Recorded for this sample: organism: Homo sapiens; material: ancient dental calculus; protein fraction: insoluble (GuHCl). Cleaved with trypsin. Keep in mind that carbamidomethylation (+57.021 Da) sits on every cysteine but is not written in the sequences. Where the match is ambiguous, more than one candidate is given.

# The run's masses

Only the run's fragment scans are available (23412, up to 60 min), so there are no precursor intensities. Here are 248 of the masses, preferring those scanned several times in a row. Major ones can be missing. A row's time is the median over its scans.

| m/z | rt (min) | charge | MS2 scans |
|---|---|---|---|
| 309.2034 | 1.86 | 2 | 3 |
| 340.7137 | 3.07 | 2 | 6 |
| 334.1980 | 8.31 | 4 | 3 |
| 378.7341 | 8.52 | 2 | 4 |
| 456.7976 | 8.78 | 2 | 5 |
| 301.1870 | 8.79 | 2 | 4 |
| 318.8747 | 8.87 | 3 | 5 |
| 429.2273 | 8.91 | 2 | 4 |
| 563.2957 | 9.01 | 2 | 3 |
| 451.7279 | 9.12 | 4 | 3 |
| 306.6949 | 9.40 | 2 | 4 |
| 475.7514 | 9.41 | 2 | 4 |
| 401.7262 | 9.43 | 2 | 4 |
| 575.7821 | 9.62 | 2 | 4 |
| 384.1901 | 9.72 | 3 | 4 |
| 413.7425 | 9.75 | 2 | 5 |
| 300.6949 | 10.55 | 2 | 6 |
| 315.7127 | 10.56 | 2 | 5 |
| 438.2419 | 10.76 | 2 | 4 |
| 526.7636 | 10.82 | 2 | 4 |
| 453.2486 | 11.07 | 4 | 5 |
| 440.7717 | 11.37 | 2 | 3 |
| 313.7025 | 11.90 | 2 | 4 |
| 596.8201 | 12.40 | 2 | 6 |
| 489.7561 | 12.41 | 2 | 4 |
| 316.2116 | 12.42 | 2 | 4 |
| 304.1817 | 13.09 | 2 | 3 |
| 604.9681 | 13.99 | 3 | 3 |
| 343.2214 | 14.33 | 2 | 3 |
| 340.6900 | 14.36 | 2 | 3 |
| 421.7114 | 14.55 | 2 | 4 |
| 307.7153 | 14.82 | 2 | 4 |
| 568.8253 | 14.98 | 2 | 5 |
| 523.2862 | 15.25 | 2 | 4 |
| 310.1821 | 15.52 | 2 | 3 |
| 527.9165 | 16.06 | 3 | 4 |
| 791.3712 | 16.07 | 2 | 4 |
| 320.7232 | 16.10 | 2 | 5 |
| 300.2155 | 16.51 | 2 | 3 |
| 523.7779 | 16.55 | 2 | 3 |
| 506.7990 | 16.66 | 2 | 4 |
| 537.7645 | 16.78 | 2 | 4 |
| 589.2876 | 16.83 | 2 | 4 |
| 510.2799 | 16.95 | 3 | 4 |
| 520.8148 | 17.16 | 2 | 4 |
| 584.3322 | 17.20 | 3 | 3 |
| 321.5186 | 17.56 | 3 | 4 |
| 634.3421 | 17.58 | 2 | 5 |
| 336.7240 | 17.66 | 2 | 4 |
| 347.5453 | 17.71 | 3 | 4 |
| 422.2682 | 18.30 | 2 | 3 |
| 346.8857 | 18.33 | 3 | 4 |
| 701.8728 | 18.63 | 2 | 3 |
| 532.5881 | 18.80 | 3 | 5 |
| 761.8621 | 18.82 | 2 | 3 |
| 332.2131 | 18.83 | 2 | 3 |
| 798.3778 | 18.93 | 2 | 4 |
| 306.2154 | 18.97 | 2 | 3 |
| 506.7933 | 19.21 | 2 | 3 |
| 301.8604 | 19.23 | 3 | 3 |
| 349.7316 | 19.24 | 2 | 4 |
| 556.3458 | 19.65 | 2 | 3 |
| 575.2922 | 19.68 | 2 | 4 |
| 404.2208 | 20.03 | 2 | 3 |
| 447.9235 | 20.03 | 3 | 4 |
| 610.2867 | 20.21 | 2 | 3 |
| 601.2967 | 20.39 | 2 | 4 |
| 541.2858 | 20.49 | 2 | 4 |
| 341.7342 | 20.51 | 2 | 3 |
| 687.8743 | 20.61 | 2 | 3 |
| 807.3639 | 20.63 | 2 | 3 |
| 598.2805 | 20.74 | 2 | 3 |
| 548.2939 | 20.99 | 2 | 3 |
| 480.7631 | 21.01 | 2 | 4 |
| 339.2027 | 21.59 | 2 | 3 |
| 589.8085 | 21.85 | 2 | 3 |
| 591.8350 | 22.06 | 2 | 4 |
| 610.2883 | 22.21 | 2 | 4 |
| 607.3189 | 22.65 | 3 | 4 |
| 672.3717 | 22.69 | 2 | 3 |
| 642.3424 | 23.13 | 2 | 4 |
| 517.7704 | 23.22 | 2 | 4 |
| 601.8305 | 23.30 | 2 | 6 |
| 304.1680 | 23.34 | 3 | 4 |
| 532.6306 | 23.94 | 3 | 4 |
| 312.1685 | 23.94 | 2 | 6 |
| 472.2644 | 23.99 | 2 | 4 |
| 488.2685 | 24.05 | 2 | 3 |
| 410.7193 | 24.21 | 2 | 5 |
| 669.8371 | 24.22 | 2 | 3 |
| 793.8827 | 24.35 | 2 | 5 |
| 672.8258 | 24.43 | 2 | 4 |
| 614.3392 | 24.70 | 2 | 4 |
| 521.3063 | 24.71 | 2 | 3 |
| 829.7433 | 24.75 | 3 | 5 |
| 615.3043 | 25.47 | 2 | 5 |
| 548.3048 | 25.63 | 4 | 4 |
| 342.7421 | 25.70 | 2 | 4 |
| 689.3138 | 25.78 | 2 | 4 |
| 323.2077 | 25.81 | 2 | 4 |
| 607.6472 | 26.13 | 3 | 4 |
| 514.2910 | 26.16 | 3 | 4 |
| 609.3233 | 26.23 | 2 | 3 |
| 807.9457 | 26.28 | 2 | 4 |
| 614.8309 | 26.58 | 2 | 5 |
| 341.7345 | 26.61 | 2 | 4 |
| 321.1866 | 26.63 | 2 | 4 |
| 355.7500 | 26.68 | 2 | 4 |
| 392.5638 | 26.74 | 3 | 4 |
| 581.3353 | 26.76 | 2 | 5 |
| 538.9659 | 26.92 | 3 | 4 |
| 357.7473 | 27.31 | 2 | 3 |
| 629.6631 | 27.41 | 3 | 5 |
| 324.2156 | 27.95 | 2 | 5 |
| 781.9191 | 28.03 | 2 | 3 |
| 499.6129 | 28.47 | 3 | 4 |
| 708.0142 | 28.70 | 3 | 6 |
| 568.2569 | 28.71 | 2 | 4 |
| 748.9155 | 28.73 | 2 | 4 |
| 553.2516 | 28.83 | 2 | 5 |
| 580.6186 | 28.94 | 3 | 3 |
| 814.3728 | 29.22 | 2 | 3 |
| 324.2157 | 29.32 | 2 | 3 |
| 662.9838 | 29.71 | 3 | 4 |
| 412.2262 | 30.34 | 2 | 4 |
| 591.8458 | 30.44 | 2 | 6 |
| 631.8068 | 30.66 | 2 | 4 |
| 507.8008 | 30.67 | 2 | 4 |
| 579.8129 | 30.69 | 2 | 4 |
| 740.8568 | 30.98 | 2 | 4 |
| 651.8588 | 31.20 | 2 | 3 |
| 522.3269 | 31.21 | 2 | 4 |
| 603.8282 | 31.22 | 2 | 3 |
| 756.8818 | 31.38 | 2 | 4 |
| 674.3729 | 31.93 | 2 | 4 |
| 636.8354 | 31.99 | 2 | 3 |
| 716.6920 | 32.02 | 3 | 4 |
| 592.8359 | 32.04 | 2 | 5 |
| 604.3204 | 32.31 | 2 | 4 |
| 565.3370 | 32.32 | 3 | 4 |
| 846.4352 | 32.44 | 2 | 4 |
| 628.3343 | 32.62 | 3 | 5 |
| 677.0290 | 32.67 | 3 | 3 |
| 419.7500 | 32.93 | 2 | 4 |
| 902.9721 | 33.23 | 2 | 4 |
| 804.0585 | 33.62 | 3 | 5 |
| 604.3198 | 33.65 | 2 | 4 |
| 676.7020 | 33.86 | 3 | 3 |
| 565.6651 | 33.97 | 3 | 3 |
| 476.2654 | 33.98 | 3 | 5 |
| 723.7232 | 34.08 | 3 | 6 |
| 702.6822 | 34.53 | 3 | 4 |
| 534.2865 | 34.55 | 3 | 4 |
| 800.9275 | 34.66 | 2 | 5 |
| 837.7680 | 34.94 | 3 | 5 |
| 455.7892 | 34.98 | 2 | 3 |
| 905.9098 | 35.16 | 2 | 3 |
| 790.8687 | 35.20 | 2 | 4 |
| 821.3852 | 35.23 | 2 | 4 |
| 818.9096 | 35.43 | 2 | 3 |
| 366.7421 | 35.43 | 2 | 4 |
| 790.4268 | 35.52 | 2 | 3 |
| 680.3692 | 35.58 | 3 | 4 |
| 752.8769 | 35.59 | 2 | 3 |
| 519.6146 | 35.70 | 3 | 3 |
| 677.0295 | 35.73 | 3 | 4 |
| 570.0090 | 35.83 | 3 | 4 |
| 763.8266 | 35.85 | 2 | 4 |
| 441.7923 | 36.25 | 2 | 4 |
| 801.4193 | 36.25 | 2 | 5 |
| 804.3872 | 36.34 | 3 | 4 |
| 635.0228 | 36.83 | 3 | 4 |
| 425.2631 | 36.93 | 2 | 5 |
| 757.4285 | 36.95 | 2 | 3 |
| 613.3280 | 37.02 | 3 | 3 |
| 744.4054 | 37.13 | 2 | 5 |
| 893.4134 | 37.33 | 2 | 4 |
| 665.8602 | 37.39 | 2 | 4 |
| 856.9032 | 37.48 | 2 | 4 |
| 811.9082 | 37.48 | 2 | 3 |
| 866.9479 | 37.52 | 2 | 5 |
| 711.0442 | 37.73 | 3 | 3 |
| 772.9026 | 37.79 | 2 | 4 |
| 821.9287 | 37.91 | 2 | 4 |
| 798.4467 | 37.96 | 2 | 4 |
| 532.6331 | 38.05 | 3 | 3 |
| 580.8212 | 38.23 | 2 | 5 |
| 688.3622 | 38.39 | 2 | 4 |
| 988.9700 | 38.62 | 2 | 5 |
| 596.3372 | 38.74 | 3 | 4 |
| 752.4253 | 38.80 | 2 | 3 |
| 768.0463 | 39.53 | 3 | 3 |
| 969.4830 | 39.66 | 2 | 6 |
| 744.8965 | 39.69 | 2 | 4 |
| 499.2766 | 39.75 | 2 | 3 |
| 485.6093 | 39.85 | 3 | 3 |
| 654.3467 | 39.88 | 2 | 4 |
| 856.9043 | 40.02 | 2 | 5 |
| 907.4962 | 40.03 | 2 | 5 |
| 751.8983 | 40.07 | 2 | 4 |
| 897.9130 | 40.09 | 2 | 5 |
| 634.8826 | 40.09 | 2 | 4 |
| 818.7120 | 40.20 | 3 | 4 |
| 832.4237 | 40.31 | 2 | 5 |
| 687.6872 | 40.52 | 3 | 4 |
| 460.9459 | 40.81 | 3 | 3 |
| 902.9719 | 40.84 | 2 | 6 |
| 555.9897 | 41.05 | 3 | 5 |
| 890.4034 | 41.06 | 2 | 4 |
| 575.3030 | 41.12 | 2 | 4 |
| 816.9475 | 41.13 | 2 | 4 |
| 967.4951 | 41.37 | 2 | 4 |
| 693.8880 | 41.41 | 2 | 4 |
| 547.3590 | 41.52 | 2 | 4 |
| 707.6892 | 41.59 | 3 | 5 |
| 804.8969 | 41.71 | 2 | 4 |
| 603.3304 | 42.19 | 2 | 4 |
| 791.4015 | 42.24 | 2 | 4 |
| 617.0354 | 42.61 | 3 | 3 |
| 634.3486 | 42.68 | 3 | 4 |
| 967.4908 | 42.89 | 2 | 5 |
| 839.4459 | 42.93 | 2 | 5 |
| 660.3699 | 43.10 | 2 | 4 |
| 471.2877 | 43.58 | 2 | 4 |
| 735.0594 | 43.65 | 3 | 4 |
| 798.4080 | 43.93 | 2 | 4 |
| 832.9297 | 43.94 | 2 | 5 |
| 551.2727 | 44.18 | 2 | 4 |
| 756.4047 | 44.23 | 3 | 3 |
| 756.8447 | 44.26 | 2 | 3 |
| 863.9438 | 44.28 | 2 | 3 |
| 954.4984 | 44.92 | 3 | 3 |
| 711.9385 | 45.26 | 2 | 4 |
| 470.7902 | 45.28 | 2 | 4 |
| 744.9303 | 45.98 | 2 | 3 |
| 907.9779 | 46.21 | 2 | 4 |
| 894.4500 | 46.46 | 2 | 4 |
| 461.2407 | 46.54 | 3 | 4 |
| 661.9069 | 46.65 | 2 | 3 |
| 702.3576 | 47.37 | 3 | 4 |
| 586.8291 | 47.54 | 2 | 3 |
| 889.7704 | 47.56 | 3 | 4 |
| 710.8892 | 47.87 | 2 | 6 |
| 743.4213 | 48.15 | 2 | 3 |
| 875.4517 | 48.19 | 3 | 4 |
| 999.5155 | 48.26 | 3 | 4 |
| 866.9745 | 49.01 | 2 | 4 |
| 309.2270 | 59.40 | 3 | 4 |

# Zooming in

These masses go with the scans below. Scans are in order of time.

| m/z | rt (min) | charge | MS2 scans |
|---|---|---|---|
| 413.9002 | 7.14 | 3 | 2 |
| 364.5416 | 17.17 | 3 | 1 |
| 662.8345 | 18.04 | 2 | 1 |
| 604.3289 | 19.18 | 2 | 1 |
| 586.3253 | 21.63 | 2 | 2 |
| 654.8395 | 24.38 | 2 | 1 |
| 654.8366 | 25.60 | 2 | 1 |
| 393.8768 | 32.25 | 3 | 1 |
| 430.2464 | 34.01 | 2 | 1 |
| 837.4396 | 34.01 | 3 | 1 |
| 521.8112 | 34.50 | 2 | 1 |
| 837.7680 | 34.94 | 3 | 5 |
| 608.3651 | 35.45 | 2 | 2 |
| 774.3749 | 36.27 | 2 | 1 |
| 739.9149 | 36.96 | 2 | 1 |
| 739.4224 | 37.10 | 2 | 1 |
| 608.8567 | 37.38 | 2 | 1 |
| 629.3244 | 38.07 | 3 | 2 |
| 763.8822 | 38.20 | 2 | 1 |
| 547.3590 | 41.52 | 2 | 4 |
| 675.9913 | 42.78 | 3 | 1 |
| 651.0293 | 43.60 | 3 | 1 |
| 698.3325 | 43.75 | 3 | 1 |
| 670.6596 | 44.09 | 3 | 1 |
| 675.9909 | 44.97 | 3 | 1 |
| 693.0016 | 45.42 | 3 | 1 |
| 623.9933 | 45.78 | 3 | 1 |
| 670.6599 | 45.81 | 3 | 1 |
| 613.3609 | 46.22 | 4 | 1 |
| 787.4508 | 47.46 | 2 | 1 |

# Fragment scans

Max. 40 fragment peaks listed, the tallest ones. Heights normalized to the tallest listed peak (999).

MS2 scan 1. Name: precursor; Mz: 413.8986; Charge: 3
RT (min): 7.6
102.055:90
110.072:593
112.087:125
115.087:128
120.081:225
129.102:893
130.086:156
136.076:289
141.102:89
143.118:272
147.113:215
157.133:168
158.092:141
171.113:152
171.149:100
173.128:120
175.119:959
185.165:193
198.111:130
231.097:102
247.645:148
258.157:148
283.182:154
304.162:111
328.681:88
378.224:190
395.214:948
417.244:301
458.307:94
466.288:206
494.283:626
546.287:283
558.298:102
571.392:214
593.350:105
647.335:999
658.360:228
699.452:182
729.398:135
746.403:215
Annotation: -
Interpretation: none found

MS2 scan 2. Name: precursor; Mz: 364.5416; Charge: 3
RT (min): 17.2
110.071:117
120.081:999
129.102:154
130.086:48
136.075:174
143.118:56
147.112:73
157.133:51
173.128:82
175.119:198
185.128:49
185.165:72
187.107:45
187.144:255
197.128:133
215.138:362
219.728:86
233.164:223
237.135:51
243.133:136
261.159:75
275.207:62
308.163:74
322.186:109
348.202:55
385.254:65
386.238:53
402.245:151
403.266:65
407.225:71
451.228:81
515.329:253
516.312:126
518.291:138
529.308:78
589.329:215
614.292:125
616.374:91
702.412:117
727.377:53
Annotation: 120.08 [imm F]; 233.16 [a2]; 589.33 [y5]; 129.10 [y1-H2O]; 518.29 [y4]; 702.41 [y6]; 261.16 [b2]; 147.11 [y1]; 407.23 [y7-H2O^2]; 385.25 [y3-H2O]; 403.27 [y3]; 275.21 [y2]; 386.24 [y3-NH3]; 130.09 [y1-NH3]
Interpretation: FLEIADQKK
Match confidence: confident

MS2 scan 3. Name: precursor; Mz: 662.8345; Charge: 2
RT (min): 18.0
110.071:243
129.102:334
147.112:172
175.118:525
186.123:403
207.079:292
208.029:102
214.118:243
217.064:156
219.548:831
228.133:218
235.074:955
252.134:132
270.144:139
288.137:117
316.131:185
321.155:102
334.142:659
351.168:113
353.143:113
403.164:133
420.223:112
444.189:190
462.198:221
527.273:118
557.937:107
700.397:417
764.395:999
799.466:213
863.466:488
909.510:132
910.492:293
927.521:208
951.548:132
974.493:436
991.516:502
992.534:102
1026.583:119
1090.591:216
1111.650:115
Annotation: 764.40 [y7]; 235.07 [b2]; 334.14 [b3]; 991.52 [y9]; 863.47 [y8]; 974.49 [y9-NH3]; 700.40 [y7-CH4SO]; 129.10 [y1-H2O]; 207.08 [a2]; 462.20 [b4]; 228.13 [int. VQ]; 1090.59 [y10]; 799.47 [y8-CH4SO]; 927.52 [y9-CH4SO]; 444.19 [b4-H2O]; 316.13 [b3-H2O]; 147.11 [y1]; 217.06 [b2-H2O]; 270.14 [b3-CH4SO]
Interpretation: M[+15.9949]SVQVGAQM[+15.9949]LTK
Match confidence: fairly confident

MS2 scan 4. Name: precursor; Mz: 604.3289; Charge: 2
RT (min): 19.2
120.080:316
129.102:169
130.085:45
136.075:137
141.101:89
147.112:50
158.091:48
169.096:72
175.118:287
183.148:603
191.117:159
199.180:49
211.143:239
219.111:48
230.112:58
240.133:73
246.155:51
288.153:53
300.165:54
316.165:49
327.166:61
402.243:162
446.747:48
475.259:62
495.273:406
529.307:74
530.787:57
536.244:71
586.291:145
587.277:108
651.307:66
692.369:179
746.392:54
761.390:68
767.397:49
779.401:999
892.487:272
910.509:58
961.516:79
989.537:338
Annotation: 779.40 [y6]; 183.15 [int. PI-CO]; 495.27 [y8^2]; 989.54 [y8]; 120.08 [imm F]; 892.49 [y7]; 211.14 [int. PI]; 692.37 [y5]; 129.10 [y1-H2O]; 191.12 [a2]; 136.08 [imm Y]; 141.10 [int. AP-CO]; 529.31 [y4]; 169.10 [int. AP]; 536.24 [int. SYER]; 761.39 [y6-H2O]; 530.79 [y9^2]; 147.11 [y1]; 316.17 [b3]; 219.11 [b2]; 446.75 [y7^2]; 130.09 [y1-NH3]
Interpretation: FAPISYERPK
Match confidence: confident

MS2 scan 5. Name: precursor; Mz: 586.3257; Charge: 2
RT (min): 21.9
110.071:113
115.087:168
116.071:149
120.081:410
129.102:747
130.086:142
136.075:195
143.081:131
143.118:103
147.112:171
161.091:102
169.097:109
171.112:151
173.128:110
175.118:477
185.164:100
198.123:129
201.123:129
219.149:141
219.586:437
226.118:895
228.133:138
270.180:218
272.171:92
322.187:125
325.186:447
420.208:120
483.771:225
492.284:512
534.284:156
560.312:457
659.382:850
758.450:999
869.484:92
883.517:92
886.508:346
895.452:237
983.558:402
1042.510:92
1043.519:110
Annotation: 758.45 [y7]; 226.12 [int. PQ]; 659.38 [y6]; 492.28 [y9^2]; 175.12 [y1]; 560.31 [y5]; 325.19 [int. PQV]; 983.56 [y9]; 886.51 [y8]; 483.77 [y9-NH3^2]; 228.13 [int. QV]; 198.12 [int. PQ-CO]; 201.12 [int. SL]; 173.13 [int. SL-CO]; 161.09 [a2]; 869.48 [y8-NH3]
Interpretation: STPQVVSLANR
Match confidence: confident

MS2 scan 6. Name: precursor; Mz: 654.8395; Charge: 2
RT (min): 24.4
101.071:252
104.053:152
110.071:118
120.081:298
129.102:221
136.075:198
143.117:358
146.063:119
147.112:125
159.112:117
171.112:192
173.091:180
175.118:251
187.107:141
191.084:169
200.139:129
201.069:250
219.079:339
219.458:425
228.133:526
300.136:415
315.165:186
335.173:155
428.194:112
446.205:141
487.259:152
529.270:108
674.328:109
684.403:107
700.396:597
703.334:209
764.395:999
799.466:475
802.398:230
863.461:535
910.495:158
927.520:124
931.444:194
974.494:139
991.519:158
Against scan 3, the neutral mass is about 15.99 Da lighter. Shared peaks include that scan's y1, y7, y8 and y9. Moved by the same mass: that scan's b2 to 219.08, b4 to 446.21.
Annotation: 764.40 [y7]; 700.40 [y7-CH4SO]; 863.46 [y8]; 228.13 [int. VGA]; 799.47 [y8-CH4SO]; 300.14 [b3-H2O]; 219.08 [b2]; 101.07 [imm Q]; 201.07 [b2-H2O]; 129.10 [y1-H2O]; 315.17 [int. SVQ]; 191.08 [a2]; 991.52 [y9]; 487.26 [y9-H2O^2]; 104.05 [imm M]; 446.21 [b4]; 974.49 [y9-NH3]; 147.11 [y1]; 927.52 [y9-CH4SO]; 428.19 [b4-H2O]
Interpretation: MSVQVGAQM[+15.9949]LTK
Match confidence: fairly confident

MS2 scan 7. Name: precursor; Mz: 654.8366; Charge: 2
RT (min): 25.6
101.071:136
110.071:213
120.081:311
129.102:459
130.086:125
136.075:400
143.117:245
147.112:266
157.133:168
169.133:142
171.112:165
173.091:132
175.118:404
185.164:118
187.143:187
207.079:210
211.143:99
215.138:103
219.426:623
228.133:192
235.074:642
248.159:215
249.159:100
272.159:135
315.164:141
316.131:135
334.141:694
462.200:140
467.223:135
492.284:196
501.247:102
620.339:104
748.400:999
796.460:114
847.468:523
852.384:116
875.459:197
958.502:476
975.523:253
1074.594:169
Relative to scan 3, the neutral mass is about 16.00 Da lighter. Recurring here: scan 3's b2, b3, b4 and y1. Shifted by that mass: that scan's y7 to 748.40, y8 to 847.47, y9 to 975.52, y10 to 1074.59.
Annotation: 748.40 [y7]; 334.14 [b3]; 235.07 [b2]; 847.47 [y8]; 958.50 [y9-NH3]; 129.10 [y1-H2O]; 147.11 [y1]; 975.52 [y9]; 248.16 [y2]; 207.08 [a2]; 492.28 [y4]; 228.13 [int. VQ]; 187.14 [int. LT-CO]; 1074.59 [y10]; 315.16 [int. SVQ]; 462.20 [b4]; 101.07 [imm Q]; 316.13 [b3-H2O]; 130.09 [y1-NH3]; 620.34 [y5]; 215.14 [int. LT]
Interpretation: M[+15.9949]SVQVGAQMLTK
Match confidence: confident

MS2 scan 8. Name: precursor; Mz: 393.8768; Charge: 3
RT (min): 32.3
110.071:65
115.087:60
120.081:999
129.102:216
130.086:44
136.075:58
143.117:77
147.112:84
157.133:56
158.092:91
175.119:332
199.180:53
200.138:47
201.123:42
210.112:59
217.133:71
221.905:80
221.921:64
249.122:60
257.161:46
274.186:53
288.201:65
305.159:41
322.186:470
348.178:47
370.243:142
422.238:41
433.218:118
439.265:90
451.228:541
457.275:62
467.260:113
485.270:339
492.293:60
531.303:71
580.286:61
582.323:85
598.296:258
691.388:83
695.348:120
Annotation: 120.08 [imm F]; 451.23 [y3]; 322.19 [y2]; 485.27 [b5]; 175.12 [y1]; 598.30 [y4]; 370.24 [b4]; 695.35 [y5]; 433.22 [y3-H2O]; 467.26 [b5-H2O]; 158.09 [y1-NH3]; 582.32 [b6]; 457.28 [a5]; 580.29 [y4-H2O]; 348.18 [y5^2]; 305.16 [y2-NH3]
Interpretation: KLGADPFEFR
Match confidence: confident

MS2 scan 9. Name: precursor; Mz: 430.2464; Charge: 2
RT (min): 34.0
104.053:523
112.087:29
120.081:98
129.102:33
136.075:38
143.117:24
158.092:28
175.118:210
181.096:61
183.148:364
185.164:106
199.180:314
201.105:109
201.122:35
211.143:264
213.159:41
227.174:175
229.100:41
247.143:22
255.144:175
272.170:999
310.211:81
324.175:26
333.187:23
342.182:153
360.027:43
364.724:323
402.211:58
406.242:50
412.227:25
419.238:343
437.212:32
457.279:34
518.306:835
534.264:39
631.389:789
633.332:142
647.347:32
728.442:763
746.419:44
Annotation: 272.17 [y2]; 518.31 [y4]; 631.39 [y5]; 728.44 [y6]; 104.05 [imm M]; 183.15 [int. PL-CO]; 419.24 [y3]; 364.72 [y6^2]; 211.14 [int. PL]; 175.12 [y1]; 255.14 [y2-NH3]; 342.18 [b3]; 201.11 [a2]; 185.16 [int. LV-CO]; 120.08 [imm F]; 310.21 [int. PLV]; 402.21 [y3-NH3]; 229.10 [b2]; 213.16 [int. LV]; 457.28 [int. PLVF]; 112.09 [imm R-NH3]; 158.09 [y1-NH3]; 324.18 [b3-H2O]; 247.14 [int. VF]
Interpretation: MPLVFPR
Match confidence: confident

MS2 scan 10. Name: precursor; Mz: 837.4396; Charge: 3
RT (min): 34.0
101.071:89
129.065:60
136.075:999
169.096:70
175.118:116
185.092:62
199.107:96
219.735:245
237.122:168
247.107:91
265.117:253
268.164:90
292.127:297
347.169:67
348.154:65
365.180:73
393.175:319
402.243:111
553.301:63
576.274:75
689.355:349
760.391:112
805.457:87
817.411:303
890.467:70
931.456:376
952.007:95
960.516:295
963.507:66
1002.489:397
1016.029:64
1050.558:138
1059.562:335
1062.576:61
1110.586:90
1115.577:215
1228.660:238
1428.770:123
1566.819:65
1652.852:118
Annotation: 136.08 [imm Y]; 1002.49 [y11]; 931.46 [y10]; 689.36 [y7]; 1059.56 [y22^2]; 393.18 [b4]; 817.41 [y9]; 292.13 [b3]; 960.52 [y20^2]; 265.12 [int. YT]; 1228.66 [y13]; 1115.58 [y12]; 237.12 [int. YT-CO]; 1050.56 [y22-H2O^2]; 1428.77 [y15]; 1652.85 [y17]; 175.12 [y1]; 760.39 [y8]; 402.24 [y4]; 199.11 [int. TP]; 952.01 [y20-NH3^2]; 247.11 [int. YT-H2O]; 268.16 [int. PAV]; 101.07 [a2]; 576.27 [b12-H2O^2]; 365.18 [a4]; 169.10 [int. PA]; 129.07 [b2]
Interpretation: GAYTPTPAVSHSILLANGAGTEAGVR
Match confidence: confident

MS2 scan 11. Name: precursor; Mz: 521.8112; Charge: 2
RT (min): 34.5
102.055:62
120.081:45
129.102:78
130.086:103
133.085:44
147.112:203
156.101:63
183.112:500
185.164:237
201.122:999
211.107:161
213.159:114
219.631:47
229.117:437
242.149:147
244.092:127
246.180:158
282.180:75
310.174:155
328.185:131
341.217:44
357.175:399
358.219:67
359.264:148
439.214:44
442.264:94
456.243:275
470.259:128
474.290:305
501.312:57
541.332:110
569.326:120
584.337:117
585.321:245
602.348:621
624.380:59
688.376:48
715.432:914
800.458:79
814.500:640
Annotation: 201.12 [a2]; 715.43 [y6]; 814.50 [y7]; 602.35 [y5]; 229.12 [b2]; 357.18 [int. LQD]; 474.29 [y4]; 456.24 [int. VLQD]; 585.32 [y5-NH3]; 185.16 [int. VL-CO]; 147.11 [y1]; 211.11 [b2-H2O]; 246.18 [y2]; 310.17 [b3-H2O]; 359.26 [y3]; 242.15 [int. LQ]; 328.19 [b3]; 470.26 [int. LQDI]; 244.09 [int. QD]; 569.33 [b5]; 584.34 [y5-H2O]; 213.16 [int. VL]; 541.33 [a5]; 130.09 [y1-NH3]; 129.10 [y1-H2O]; 358.22 [y6^2]; 102.06 [a1]; 341.22 [int. VLQ]
Interpretation: EVVLQDIVK
Match confidence: confident

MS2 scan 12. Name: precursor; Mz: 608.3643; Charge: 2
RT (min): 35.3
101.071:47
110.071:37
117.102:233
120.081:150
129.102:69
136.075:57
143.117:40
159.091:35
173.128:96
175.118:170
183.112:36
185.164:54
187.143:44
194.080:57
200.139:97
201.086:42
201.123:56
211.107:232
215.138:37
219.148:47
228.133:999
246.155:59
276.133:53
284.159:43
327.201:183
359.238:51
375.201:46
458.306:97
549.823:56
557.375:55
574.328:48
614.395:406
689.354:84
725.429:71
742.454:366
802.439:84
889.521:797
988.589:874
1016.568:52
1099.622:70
Annotation: 228.13 [b2]; 988.59 [y9]; 889.52 [y8]; 614.40 [y6]; 742.45 [y7]; 211.11 [b2-NH3]; 327.20 [b3]; 175.12 [y1]; 120.08 [imm F]; 200.14 [a2]; 458.31 [y4]; 725.43 [y7-NH3]; 1099.62 [y10-NH3]; 246.16 [y2]; 557.38 [y5]; 276.13 [int. FQ]; 359.24 [y3]; 101.07 [imm Q]; 375.20 [int. QVF]
Interpretation: VQVFQGVVIAR
Match confidence: confident

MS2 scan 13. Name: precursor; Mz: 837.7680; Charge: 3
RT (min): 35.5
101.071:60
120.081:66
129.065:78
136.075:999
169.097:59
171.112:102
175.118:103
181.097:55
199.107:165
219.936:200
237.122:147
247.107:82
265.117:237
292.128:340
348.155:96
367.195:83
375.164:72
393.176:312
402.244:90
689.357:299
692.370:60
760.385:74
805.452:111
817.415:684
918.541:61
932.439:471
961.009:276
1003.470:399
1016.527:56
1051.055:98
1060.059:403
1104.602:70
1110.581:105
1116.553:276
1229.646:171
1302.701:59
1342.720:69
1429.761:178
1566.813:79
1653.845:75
Compared with scan 10, this peptide measures about 0.99 Da heavier. The peaks in common include scan 10's b2, b3, b4, y1, y4, y7, y8 and y9. Shifted by that mass: scan 10's y10 to 932.44, y11 to 1003.47, y12 to 1116.55, y13 to 1229.65, y15 to 1429.76.
Annotation: 136.08 [imm Y]; 817.42 [y9]; 932.44 [y10]; 1060.06 [y22^2]; 1003.47 [y11]; 292.13 [b3]; 393.18 [b4]; 689.36 [y7]; 961.01 [y20^2]; 1116.55 [y12]; 265.12 [int. YT]; 1429.76 [y15]; 1229.65 [y13]; 199.11 [int. TP]; 237.12 [int. YT-CO]; 1110.58 [y23^2]; 175.12 [y1]; 171.11 [int. AV]; 1051.06 [y22-H2O^2]; 402.24 [y4]; 367.20 [int. PTPA]; 247.11 [int. YT-H2O]; 1566.81 [y16]; 129.07 [b2]; 1653.85 [y17]; 760.39 [y8]; 375.16 [b4-H2O]; 1342.72 [y14]; 101.07 [a2]; 169.10 [int. PA]; 181.10 [int. TP-H2O]
Interpretation: GAYTPTPAVSHSILLAN[+0.9840]GAGTEAGVR
Match confidence: confident

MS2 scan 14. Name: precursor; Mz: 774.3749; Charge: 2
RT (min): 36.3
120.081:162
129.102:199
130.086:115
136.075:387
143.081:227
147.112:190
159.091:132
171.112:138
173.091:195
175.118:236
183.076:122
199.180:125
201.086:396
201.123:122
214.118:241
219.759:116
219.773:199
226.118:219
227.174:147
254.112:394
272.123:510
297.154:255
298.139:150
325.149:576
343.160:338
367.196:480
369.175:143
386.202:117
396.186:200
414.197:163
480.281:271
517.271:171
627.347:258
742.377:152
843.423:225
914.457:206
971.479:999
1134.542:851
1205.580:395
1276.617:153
Annotation: 971.48 [y9]; 1134.54 [y10]; 325.15 [b4-H2O]; 272.12 [b3]; 367.20 [y3]; 201.09 [b2]; 1205.58 [y11]; 254.11 [b3-H2O]; 136.08 [imm Y]; 343.16 [b4]; 480.28 [y4]; 627.35 [y5]; 214.12 [int. AAA]; 143.08 [int. AA]; 843.42 [y7]; 914.46 [y8]; 396.19 [b5-H2O]; 129.10 [y1-H2O]; 173.09 [a2]; 147.11 [y1]; 414.20 [b5]; 120.08 [imm F]; 1276.62 [y12]; 742.38 [y6]; 171.11 [int. IG]; 183.08 [b2-H2O]; 386.20 [a5]; 130.09 [y1-NH3]
Interpretation: EAAAAYGATDFIGYK
Match confidence: confident

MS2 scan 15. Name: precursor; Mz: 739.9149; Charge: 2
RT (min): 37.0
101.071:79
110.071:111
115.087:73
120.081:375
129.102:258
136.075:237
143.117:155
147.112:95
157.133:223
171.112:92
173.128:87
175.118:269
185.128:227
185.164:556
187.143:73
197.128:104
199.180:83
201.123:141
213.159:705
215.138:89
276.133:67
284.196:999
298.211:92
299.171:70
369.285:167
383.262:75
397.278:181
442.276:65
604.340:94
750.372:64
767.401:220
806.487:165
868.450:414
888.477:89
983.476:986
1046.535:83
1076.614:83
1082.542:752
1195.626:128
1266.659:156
Annotation: 284.20 [b3]; 983.48 [y9]; 1082.54 [y10]; 213.16 [b2]; 185.16 [a2]; 868.45 [y8]; 175.12 [y1]; 136.08 [imm Y]; 185.13 [int. LA]; 157.13 [int. LA-CO]; 767.40 [y7]; 397.28 [b4]; 369.29 [a4]; 1266.66 [y12]; 1195.63 [y11]; 197.13 [int. TI-H2O]; 604.34 [y6]; 298.21 [int. LAI]; 215.14 [int. TI]; 187.14 [int. TI-CO]; 442.28 [y4-H2O]; 750.37 [y7-NH3]
Interpretation: VLAIVN[+0.9840]TYGSTIAR
Match confidence: confident

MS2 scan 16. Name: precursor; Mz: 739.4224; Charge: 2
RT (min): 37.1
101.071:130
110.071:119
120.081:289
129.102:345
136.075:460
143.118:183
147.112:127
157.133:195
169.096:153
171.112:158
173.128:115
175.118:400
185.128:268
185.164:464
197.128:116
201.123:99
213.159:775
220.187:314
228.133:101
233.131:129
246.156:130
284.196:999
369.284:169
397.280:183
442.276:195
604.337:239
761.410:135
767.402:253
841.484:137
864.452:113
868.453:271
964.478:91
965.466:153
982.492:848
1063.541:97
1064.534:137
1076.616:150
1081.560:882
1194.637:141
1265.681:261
Compared with scan 15, this peptide measures about 0.98 Da lighter. Shared peaks include that scan's b2, b3, b4, y1, y6, y7 and y8. Shifted by that mass: that scan's y9 to 982.49, y10 to 1081.56, y11 to 1194.64, y12 to 1265.68.
Annotation: 284.20 [b3]; 1081.56 [y10]; 982.49 [y9]; 213.16 [b2]; 185.16 [a2]; 136.08 [imm Y]; 175.12 [y1]; 868.45 [y8]; 185.13 [int. LA]; 1265.68 [y12]; 767.40 [y7]; 604.34 [y6]; 442.28 [y4-H2O]; 157.13 [int. LA-CO]; 397.28 [b4]; 369.28 [a4]; 965.47 [y9-NH3]; 1194.64 [y11]; 1064.53 [y10-NH3]; 246.16 [y2]; 1063.54 [y10-H2O]; 964.48 [y9-H2O]
Interpretation: VLAIVNTYGSTIAR
Match confidence: confident

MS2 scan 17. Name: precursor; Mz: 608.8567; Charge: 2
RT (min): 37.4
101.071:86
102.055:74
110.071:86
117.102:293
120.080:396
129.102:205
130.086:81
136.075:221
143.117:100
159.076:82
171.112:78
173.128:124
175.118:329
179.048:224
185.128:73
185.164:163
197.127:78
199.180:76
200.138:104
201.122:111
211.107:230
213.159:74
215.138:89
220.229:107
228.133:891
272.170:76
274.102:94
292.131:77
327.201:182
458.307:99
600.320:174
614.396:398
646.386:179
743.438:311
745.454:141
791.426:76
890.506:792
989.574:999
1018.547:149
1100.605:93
Against scan 12, this peptide measures about 0.98 Da heavier. Shared peaks include that scan's b2, b3, y1, y4 and y6. Moved by the same mass: scan 12's y7 to 743.44, y8 to 890.51, y9 to 989.57.
Annotation: 989.57 [y9]; 228.13 [b2]; 890.51 [y8]; 614.40 [y6]; 120.08 [imm F]; 175.12 [y1]; 743.44 [y7]; 211.11 [b2-NH3]; 327.20 [b3]; 185.16 [int. VI-CO]; 200.14 [a2]; 458.31 [y4]; 1100.61 [y10-NH3]; 101.07 [imm Q]; 213.16 [int. VI]; 185.13 [int. IA]
Interpretation: VQVFQ[+0.9840]GVVIAR
Match confidence: confident

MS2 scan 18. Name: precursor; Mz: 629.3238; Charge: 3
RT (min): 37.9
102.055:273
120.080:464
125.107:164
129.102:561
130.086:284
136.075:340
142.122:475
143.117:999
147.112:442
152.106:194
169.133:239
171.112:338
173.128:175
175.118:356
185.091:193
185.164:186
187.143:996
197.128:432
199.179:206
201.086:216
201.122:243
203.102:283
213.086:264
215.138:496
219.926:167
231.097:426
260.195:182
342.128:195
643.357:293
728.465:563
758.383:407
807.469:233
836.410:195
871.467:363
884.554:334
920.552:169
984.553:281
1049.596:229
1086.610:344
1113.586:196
Annotation: -
Interpretation: none found

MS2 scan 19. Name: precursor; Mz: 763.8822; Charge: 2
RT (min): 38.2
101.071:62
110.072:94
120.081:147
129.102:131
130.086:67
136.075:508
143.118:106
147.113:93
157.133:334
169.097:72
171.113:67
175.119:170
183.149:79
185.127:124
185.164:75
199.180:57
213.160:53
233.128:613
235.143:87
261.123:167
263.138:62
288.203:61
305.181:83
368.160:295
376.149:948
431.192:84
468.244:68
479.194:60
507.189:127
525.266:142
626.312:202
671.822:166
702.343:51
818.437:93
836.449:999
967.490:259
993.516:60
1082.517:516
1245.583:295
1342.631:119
Annotation: 836.45 [y8]; 376.15 [int. PYD]; 233.13 [int. PY-CO]; 1082.52 [y10]; 136.08 [imm Y]; 157.13 [a2]; 1245.58 [y11]; 967.49 [y9]; 626.31 [y6]; 261.12 [int. PY]; 671.82 [y12^2]; 525.27 [y5]; 129.10 [y1-H2O]; 507.19 [int. PYDM]; 185.13 [b2]; 1342.63 [y12]; 818.44 [y8-H2O]; 147.11 [y1]; 305.18 [y3]; 468.24 [y4]; 130.09 [y1-NH3]
Interpretation: AIPYDMPITGYGTK
Match confidence: confident

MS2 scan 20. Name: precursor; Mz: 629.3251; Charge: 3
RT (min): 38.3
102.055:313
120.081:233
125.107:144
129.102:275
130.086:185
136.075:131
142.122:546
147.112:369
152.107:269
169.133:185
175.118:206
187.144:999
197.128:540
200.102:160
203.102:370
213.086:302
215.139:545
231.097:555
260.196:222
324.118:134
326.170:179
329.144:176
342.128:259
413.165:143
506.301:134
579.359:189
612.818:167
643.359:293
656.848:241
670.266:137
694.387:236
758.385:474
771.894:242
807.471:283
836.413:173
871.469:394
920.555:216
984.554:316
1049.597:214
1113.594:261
Annotation: -
Interpretation: no reliable match

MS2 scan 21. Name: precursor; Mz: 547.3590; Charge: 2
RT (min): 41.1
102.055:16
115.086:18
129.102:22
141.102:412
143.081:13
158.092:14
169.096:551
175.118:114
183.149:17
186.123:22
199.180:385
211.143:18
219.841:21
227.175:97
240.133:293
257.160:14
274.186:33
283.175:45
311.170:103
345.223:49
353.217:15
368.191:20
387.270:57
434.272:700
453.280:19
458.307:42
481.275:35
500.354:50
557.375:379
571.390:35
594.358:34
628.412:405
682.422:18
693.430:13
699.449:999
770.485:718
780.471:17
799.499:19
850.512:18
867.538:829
Annotation: 699.45 [y7]; 867.54 [y9]; 770.49 [y8]; 434.27 [y9^2]; 169.10 [int. PA]; 141.10 [int. PA-CO]; 628.41 [y6]; 199.18 [a2]; 557.38 [y5]; 240.13 [int. PAA]; 175.12 [y1]; 311.17 [int. PAAA]; 227.18 [b2]; 387.27 [y3]; 500.35 [y4]; 481.28 [int. PAAAGL]; 594.36 [b7]; 274.19 [y2]; 368.19 [int. PAAAG]; 850.51 [y9-NH3]; 115.09 [int. AA-CO]; 211.14 [int. LP]; 682.42 [y7-NH3]; 183.15 [int. LP-CO]; 353.22 [int. LPAA]; 158.09 [y1-NH3]; 257.16 [y2-NH3]; 143.08 [int. AA]
Interpretation: LLPAAAGLLVR
Match confidence: confident
Looks chimeric with: GKLPLNSEVEILGIR (3+, m/z 546.66): 186.12 [b2]; 345.22 [y3]; 458.31 [y4]; 571.39 [y5]; 799.50 [y7]

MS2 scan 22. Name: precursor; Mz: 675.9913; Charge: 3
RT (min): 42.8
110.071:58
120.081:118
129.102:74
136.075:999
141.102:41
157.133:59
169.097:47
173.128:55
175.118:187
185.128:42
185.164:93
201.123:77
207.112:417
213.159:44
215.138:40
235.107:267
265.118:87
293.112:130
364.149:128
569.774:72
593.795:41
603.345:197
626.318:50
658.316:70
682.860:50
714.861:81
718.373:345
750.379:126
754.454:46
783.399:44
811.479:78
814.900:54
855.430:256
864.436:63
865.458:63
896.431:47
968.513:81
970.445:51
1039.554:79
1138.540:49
Annotation: 136.08 [imm Y]; 207.11 [a2]; 718.37 [y6]; 235.11 [b2]; 855.43 [y7]; 603.35 [y5]; 175.12 [y1]; 293.11 [int. YE]; 364.15 [int. AYE]; 750.38 [y13^2]; 185.16 [int. IV-CO]; 265.12 [int. YE-CO]; 714.86 [y12^2]; 968.51 [y8]; 1039.55 [y9]; 658.32 [y11^2]; 864.44 [y15-CH4SO^2]; 157.13 [int. AI-CO]; 110.07 [imm H]; 814.90 [y14^2]; 682.86 [y12-CH4SO^2]; 626.32 [y11-CH4SO^2]; 896.43 [y15^2]; 213.16 [int. IV]; 185.13 [int. AI]; 593.80 [y10^2]
Interpretation: YAYEAIEM[+15.9949]ALHDSEIVR
Match confidence: confident

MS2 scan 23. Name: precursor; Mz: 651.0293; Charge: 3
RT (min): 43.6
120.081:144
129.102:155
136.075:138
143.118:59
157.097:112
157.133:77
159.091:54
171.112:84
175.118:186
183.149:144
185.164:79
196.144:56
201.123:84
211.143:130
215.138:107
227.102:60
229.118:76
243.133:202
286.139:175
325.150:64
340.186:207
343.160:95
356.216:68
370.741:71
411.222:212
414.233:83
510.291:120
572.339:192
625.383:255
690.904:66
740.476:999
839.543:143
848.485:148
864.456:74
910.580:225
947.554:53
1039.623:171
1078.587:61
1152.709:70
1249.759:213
Annotation: 740.48 [y6]; 625.38 [y11^2]; 910.58 [y8]; 1249.76 [y11]; 411.22 [int. PLEA]; 340.19 [int. PLE]; 243.13 [int. LE]; 175.12 [y1]; 286.14 [b3]; 1039.62 [y9]; 129.10 [int. GV-CO]; 183.15 [int. PL-CO]; 839.54 [y7]; 211.14 [int. PL]; 510.29 [int. PLEAV]; 157.10 [int. GV]; 215.14 [int. LE-CO]; 343.16 [b4]; 171.11 [int. LG]; 201.12 [int. DL-CO]; 229.12 [int. DL]; 370.74 [y6^2]; 1152.71 [y10]; 690.90 [y12^2]; 325.15 [b4-H2O]; 143.12 [int. LG-CO]
Interpretation: GDLGVEMPLEAVPLVQKR
Match confidence: confident

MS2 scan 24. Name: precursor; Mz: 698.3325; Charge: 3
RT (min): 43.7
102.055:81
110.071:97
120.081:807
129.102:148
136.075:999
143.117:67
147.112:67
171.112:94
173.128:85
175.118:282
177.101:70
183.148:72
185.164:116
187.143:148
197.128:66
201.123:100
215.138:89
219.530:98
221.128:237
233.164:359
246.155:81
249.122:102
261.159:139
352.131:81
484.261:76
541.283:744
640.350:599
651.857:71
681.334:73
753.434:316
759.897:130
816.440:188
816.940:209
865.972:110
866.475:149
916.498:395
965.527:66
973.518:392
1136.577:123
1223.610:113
Annotation: 136.08 [imm Y]; 120.08 [imm F]; 541.28 [y5]; 640.35 [y6]; 916.50 [y8]; 973.52 [y9]; 233.16 [a2]; 753.43 [y7]; 175.12 [y1]; 261.16 [b2]; 1136.58 [y10]; 1223.61 [y11]; 110.07 [imm H]; 352.13 [int. M[+15.9949]GF]; 102.06 [imm E]; 246.16 [y2]; 484.26 [y4]
Interpretation: FLM[+15.9949]GFEESYGYLVGTHAR
Match confidence: confident

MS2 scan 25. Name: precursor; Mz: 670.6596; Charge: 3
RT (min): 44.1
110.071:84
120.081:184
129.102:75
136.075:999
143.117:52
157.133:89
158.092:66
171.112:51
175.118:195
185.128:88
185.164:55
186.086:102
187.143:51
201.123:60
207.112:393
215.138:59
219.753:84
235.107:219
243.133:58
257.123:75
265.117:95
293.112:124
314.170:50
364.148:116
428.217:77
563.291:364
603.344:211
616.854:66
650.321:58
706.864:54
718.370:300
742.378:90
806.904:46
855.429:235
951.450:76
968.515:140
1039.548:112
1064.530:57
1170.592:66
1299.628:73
Compared with scan 22, the neutral mass is about 16.00 Da lighter. Shared peaks include that scan's b2, y1, y5, y6, y7, y8 and y9. Shifted by that mass, divided by the ion's charge: scan 22's y11^2 to 650.32, y12^2 to 706.86, y13^2 to 742.38, y14^2 to 806.90.
Annotation: 136.08 [imm Y]; 207.11 [a2]; 718.37 [y6]; 855.43 [y7]; 235.11 [b2]; 603.34 [y5]; 175.12 [y1]; 968.52 [y8]; 293.11 [int. YE]; 364.15 [int. AYE]; 1039.55 [y9]; 265.12 [int. YE-CO]; 742.38 [y13^2]; 157.13 [int. AI-CO]; 185.13 [int. AI]; 110.07 [imm H]; 428.22 [y7^2]; 1299.63 [y11]; 1170.59 [y10]; 158.09 [y1-NH3]; 215.14 [int. IE-CO]; 650.32 [y11^2]; 243.13 [int. IE]; 706.86 [y12^2]; 314.17 [int. EAI]; 806.90 [y14^2]
Interpretation: YAYEAIEMALHDSEIVR
Match confidence: confident

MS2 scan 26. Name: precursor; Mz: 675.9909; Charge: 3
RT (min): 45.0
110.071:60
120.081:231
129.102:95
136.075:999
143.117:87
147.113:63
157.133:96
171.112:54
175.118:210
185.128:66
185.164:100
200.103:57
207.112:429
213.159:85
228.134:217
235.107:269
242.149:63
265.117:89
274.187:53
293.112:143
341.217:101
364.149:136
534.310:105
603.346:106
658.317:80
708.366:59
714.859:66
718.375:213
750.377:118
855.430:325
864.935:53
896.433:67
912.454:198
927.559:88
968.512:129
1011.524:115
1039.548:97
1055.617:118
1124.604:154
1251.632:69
Same precursor as scan 22, but 2 min later. Recurring here: scan 22's y6, y7, y8, y9, y11^2, y12^2, y13^2 and y15^2.
Annotation: 136.08 [imm Y]; 207.11 [a2]; 855.43 [y7]; 235.11 [b2]; 718.38 [y6]; 175.12 [y1]; 293.11 [int. YE]; 364.15 [int. AYE]; 968.51 [y8]; 750.38 [y13^2]; 603.35 [y5]; 185.16 [int. IV-CO]; 1039.55 [y9]; 157.13 [int. AI-CO]; 265.12 [int. YE-CO]; 213.16 [int. IV]; 658.32 [y11^2]; 1251.63 [y11-CH4SO]; 896.43 [y15^2]; 714.86 [y12^2]; 185.13 [int. AI]; 110.07 [imm H]; 274.19 [y2]
Interpretation: YAYEAIEM[+15.9949]ALHDSEIVR
Match confidence: confident

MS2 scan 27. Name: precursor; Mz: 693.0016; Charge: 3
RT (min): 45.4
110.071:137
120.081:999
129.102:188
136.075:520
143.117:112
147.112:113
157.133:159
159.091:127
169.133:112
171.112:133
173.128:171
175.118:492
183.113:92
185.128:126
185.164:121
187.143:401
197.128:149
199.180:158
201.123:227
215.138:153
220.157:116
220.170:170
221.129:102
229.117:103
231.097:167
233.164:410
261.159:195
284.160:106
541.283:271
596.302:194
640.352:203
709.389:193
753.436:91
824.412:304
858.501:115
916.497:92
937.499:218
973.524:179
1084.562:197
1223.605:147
Relative to scan 24, the neutral mass is about 15.99 Da lighter. The peaks in common include that scan's b2, y1, y5, y6, y7, y8, y9 and y11.
Annotation: 120.08 [imm F]; 136.08 [imm Y]; 175.12 [y1]; 233.16 [a2]; 541.28 [y5]; 640.35 [y6]; 261.16 [b2]; 973.52 [y9]; 1223.61 [y11]; 110.07 [imm H]; 916.50 [y8]; 753.44 [y7]
Interpretation: FLMGFEESYGYLVGTHAR
Match confidence: fairly confident

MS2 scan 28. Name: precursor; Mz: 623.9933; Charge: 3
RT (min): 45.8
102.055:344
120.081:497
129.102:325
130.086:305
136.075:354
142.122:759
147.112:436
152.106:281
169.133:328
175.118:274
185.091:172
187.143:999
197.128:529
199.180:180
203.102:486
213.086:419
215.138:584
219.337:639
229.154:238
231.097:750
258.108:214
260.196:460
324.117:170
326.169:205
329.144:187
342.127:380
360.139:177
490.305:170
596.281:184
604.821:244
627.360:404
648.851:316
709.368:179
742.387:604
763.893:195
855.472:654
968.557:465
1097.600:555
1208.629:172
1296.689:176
Annotation: -
Interpretation: no reliable match

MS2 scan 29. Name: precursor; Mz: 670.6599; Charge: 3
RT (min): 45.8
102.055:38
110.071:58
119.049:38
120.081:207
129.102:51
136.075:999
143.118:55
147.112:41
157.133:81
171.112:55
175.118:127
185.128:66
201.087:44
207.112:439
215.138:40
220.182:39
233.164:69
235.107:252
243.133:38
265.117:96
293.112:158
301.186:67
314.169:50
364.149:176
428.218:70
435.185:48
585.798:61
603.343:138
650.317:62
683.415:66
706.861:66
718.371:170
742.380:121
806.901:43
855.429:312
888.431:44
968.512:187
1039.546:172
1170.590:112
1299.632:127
Same precursor as scan 25, but 2 min later. The peaks in common include that scan's y8, y9, y10, y11, y11^2, y12^2, y13^2 and y14^2.
Annotation: 136.08 [imm Y]; 207.11 [a2]; 855.43 [y7]; 235.11 [b2]; 968.51 [y8]; 364.15 [int. AYE]; 1039.55 [y9]; 718.37 [y6]; 293.11 [int. YE]; 603.34 [y5]; 1299.63 [y11]; 175.12 [y1]; 742.38 [y13^2]; 1170.59 [y10]; 265.12 [int. YE-CO]; 157.13 [int. AI-CO]; 428.22 [y7^2]; 185.13 [int. AI]; 706.86 [y12^2]; 650.32 [y11^2]; 585.80 [y10^2]; 110.07 [imm H]; 314.17 [int. EAI]; 435.19 [int. AYEA]; 888.43 [y15^2]; 201.09 [int. EA]; 806.90 [y14^2]; 215.14 [int. IE-CO]; 243.13 [int. IE]; 102.06 [imm E]
Interpretation: YAYEAIEMALHDSEIVR
Match confidence: confident

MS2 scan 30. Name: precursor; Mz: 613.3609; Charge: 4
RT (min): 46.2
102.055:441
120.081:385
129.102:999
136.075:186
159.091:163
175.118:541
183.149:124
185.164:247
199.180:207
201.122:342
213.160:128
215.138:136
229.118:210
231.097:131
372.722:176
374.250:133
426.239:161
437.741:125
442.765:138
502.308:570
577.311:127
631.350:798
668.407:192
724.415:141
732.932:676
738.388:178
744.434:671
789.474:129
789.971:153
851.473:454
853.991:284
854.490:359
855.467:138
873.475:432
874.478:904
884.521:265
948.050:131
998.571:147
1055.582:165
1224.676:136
Annotation: 631.35 [y5]; 732.93 [b12^2]; 744.43 [y6]; 502.31 [y4]; 175.12 [y1]; 102.06 [imm E]; 873.48 [y7]; 854.49 [b14^2+i]; 853.99 [b14^2]; 185.16 [int. LV-CO]; 668.41 [b11^2]; 372.72 [y6^2]; 1055.58 [y17^2]; 159.09 [imm W]; 789.97 [b13^2+i]; 724.42 [b12-NH3^2]; 855.47 [y7-H2O]; 374.25 [y3]; 789.47 [b13^2]; 213.16 [int. LV]
Interpretation: KLVDTWLRPLLEIEIEQAKR
Match confidence: fairly confident
Looks chimeric with: INRPEQLIPSLLSAMR (3+, m/z 613.35): 577.31 [y5]; 738.39 [b6]; 851.47 [b7]; 874.48 [y8]

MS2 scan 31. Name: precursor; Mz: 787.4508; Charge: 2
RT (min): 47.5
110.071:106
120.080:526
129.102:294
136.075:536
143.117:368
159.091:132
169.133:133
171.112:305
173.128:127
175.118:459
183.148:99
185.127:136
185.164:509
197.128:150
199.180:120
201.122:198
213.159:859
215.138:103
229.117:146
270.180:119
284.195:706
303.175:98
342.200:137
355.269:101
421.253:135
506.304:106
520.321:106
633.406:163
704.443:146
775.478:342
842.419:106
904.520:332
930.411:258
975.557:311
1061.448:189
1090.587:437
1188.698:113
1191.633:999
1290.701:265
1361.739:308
Annotation: 1191.63 [y11]; 213.16 [b2]; 284.20 [b3]; 120.08 [imm F]; 185.16 [a2]; 175.12 [y1]; 1090.59 [y10]; 143.12 [int. AV-CO]; 775.48 [y7]; 904.52 [y8]; 975.56 [y9]; 1361.74 [y13]; 171.11 [int. AV]; 1290.70 [y12]; 201.12 [int. VT]; 633.41 [y5]; 704.44 [y6]; 185.13 [int. LA]; 421.25 [y3]; 173.13 [int. VT-CO]; 520.32 [y4]
Interpretation: VLAVTDAEAAIVFVR
Match confidence: confident

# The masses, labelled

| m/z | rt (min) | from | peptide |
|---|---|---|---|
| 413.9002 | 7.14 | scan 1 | unassigned |
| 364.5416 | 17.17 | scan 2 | FLEIADQKK |
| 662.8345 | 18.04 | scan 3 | M[+15.9949]SVQVGAQM[+15.9949]LTK |
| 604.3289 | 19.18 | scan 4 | FAPISYERPK |
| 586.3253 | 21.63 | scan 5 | STPQVVSLANR |
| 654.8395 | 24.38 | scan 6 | MSVQVGAQM[+15.9949]LTK |
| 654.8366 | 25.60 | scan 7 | M[+15.9949]SVQVGAQMLTK |
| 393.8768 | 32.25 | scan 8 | KLGADPFEFR |
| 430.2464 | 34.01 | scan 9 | MPLVFPR |
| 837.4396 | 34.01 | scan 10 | GAYTPTPAVSHSILLANGAGTEAGVR |
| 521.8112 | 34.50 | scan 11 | EVVLQDIVK |
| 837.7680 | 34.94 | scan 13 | GAYTPTPAVSHSILLAN[+0.9840]GAGTEAGVR |
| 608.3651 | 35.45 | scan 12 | VQVFQGVVIAR |
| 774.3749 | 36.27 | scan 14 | EAAAAYGATDFIGYK |
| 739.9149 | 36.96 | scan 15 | VLAIVN[+0.9840]TYGSTIAR |
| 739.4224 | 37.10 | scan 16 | VLAIVNTYGSTIAR |
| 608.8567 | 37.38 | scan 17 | VQVFQ[+0.9840]GVVIAR |
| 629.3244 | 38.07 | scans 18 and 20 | unassigned |
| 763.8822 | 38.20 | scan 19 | AIPYDMPITGYGTK |
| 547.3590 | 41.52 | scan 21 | LLPAAAGLLVR |
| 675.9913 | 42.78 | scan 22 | YAYEAIEM[+15.9949]ALHDSEIVR |
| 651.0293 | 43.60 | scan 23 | GDLGVEMPLEAVPLVQKR |
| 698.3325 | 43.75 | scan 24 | FLM[+15.9949]GFEESYGYLVGTHAR |
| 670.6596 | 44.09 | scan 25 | YAYEAIEMALHDSEIVR |
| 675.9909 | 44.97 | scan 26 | YAYEAIEM[+15.9949]ALHDSEIVR |
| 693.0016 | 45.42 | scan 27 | FLMGFEESYGYLVGTHAR |
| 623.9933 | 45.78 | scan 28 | unassigned |
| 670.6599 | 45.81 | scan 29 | YAYEAIEMALHDSEIVR |
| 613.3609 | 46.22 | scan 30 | KLVDTWLRPLLEIEIEQAKR |
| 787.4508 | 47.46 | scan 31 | VLAVTDAEAAIVFVR |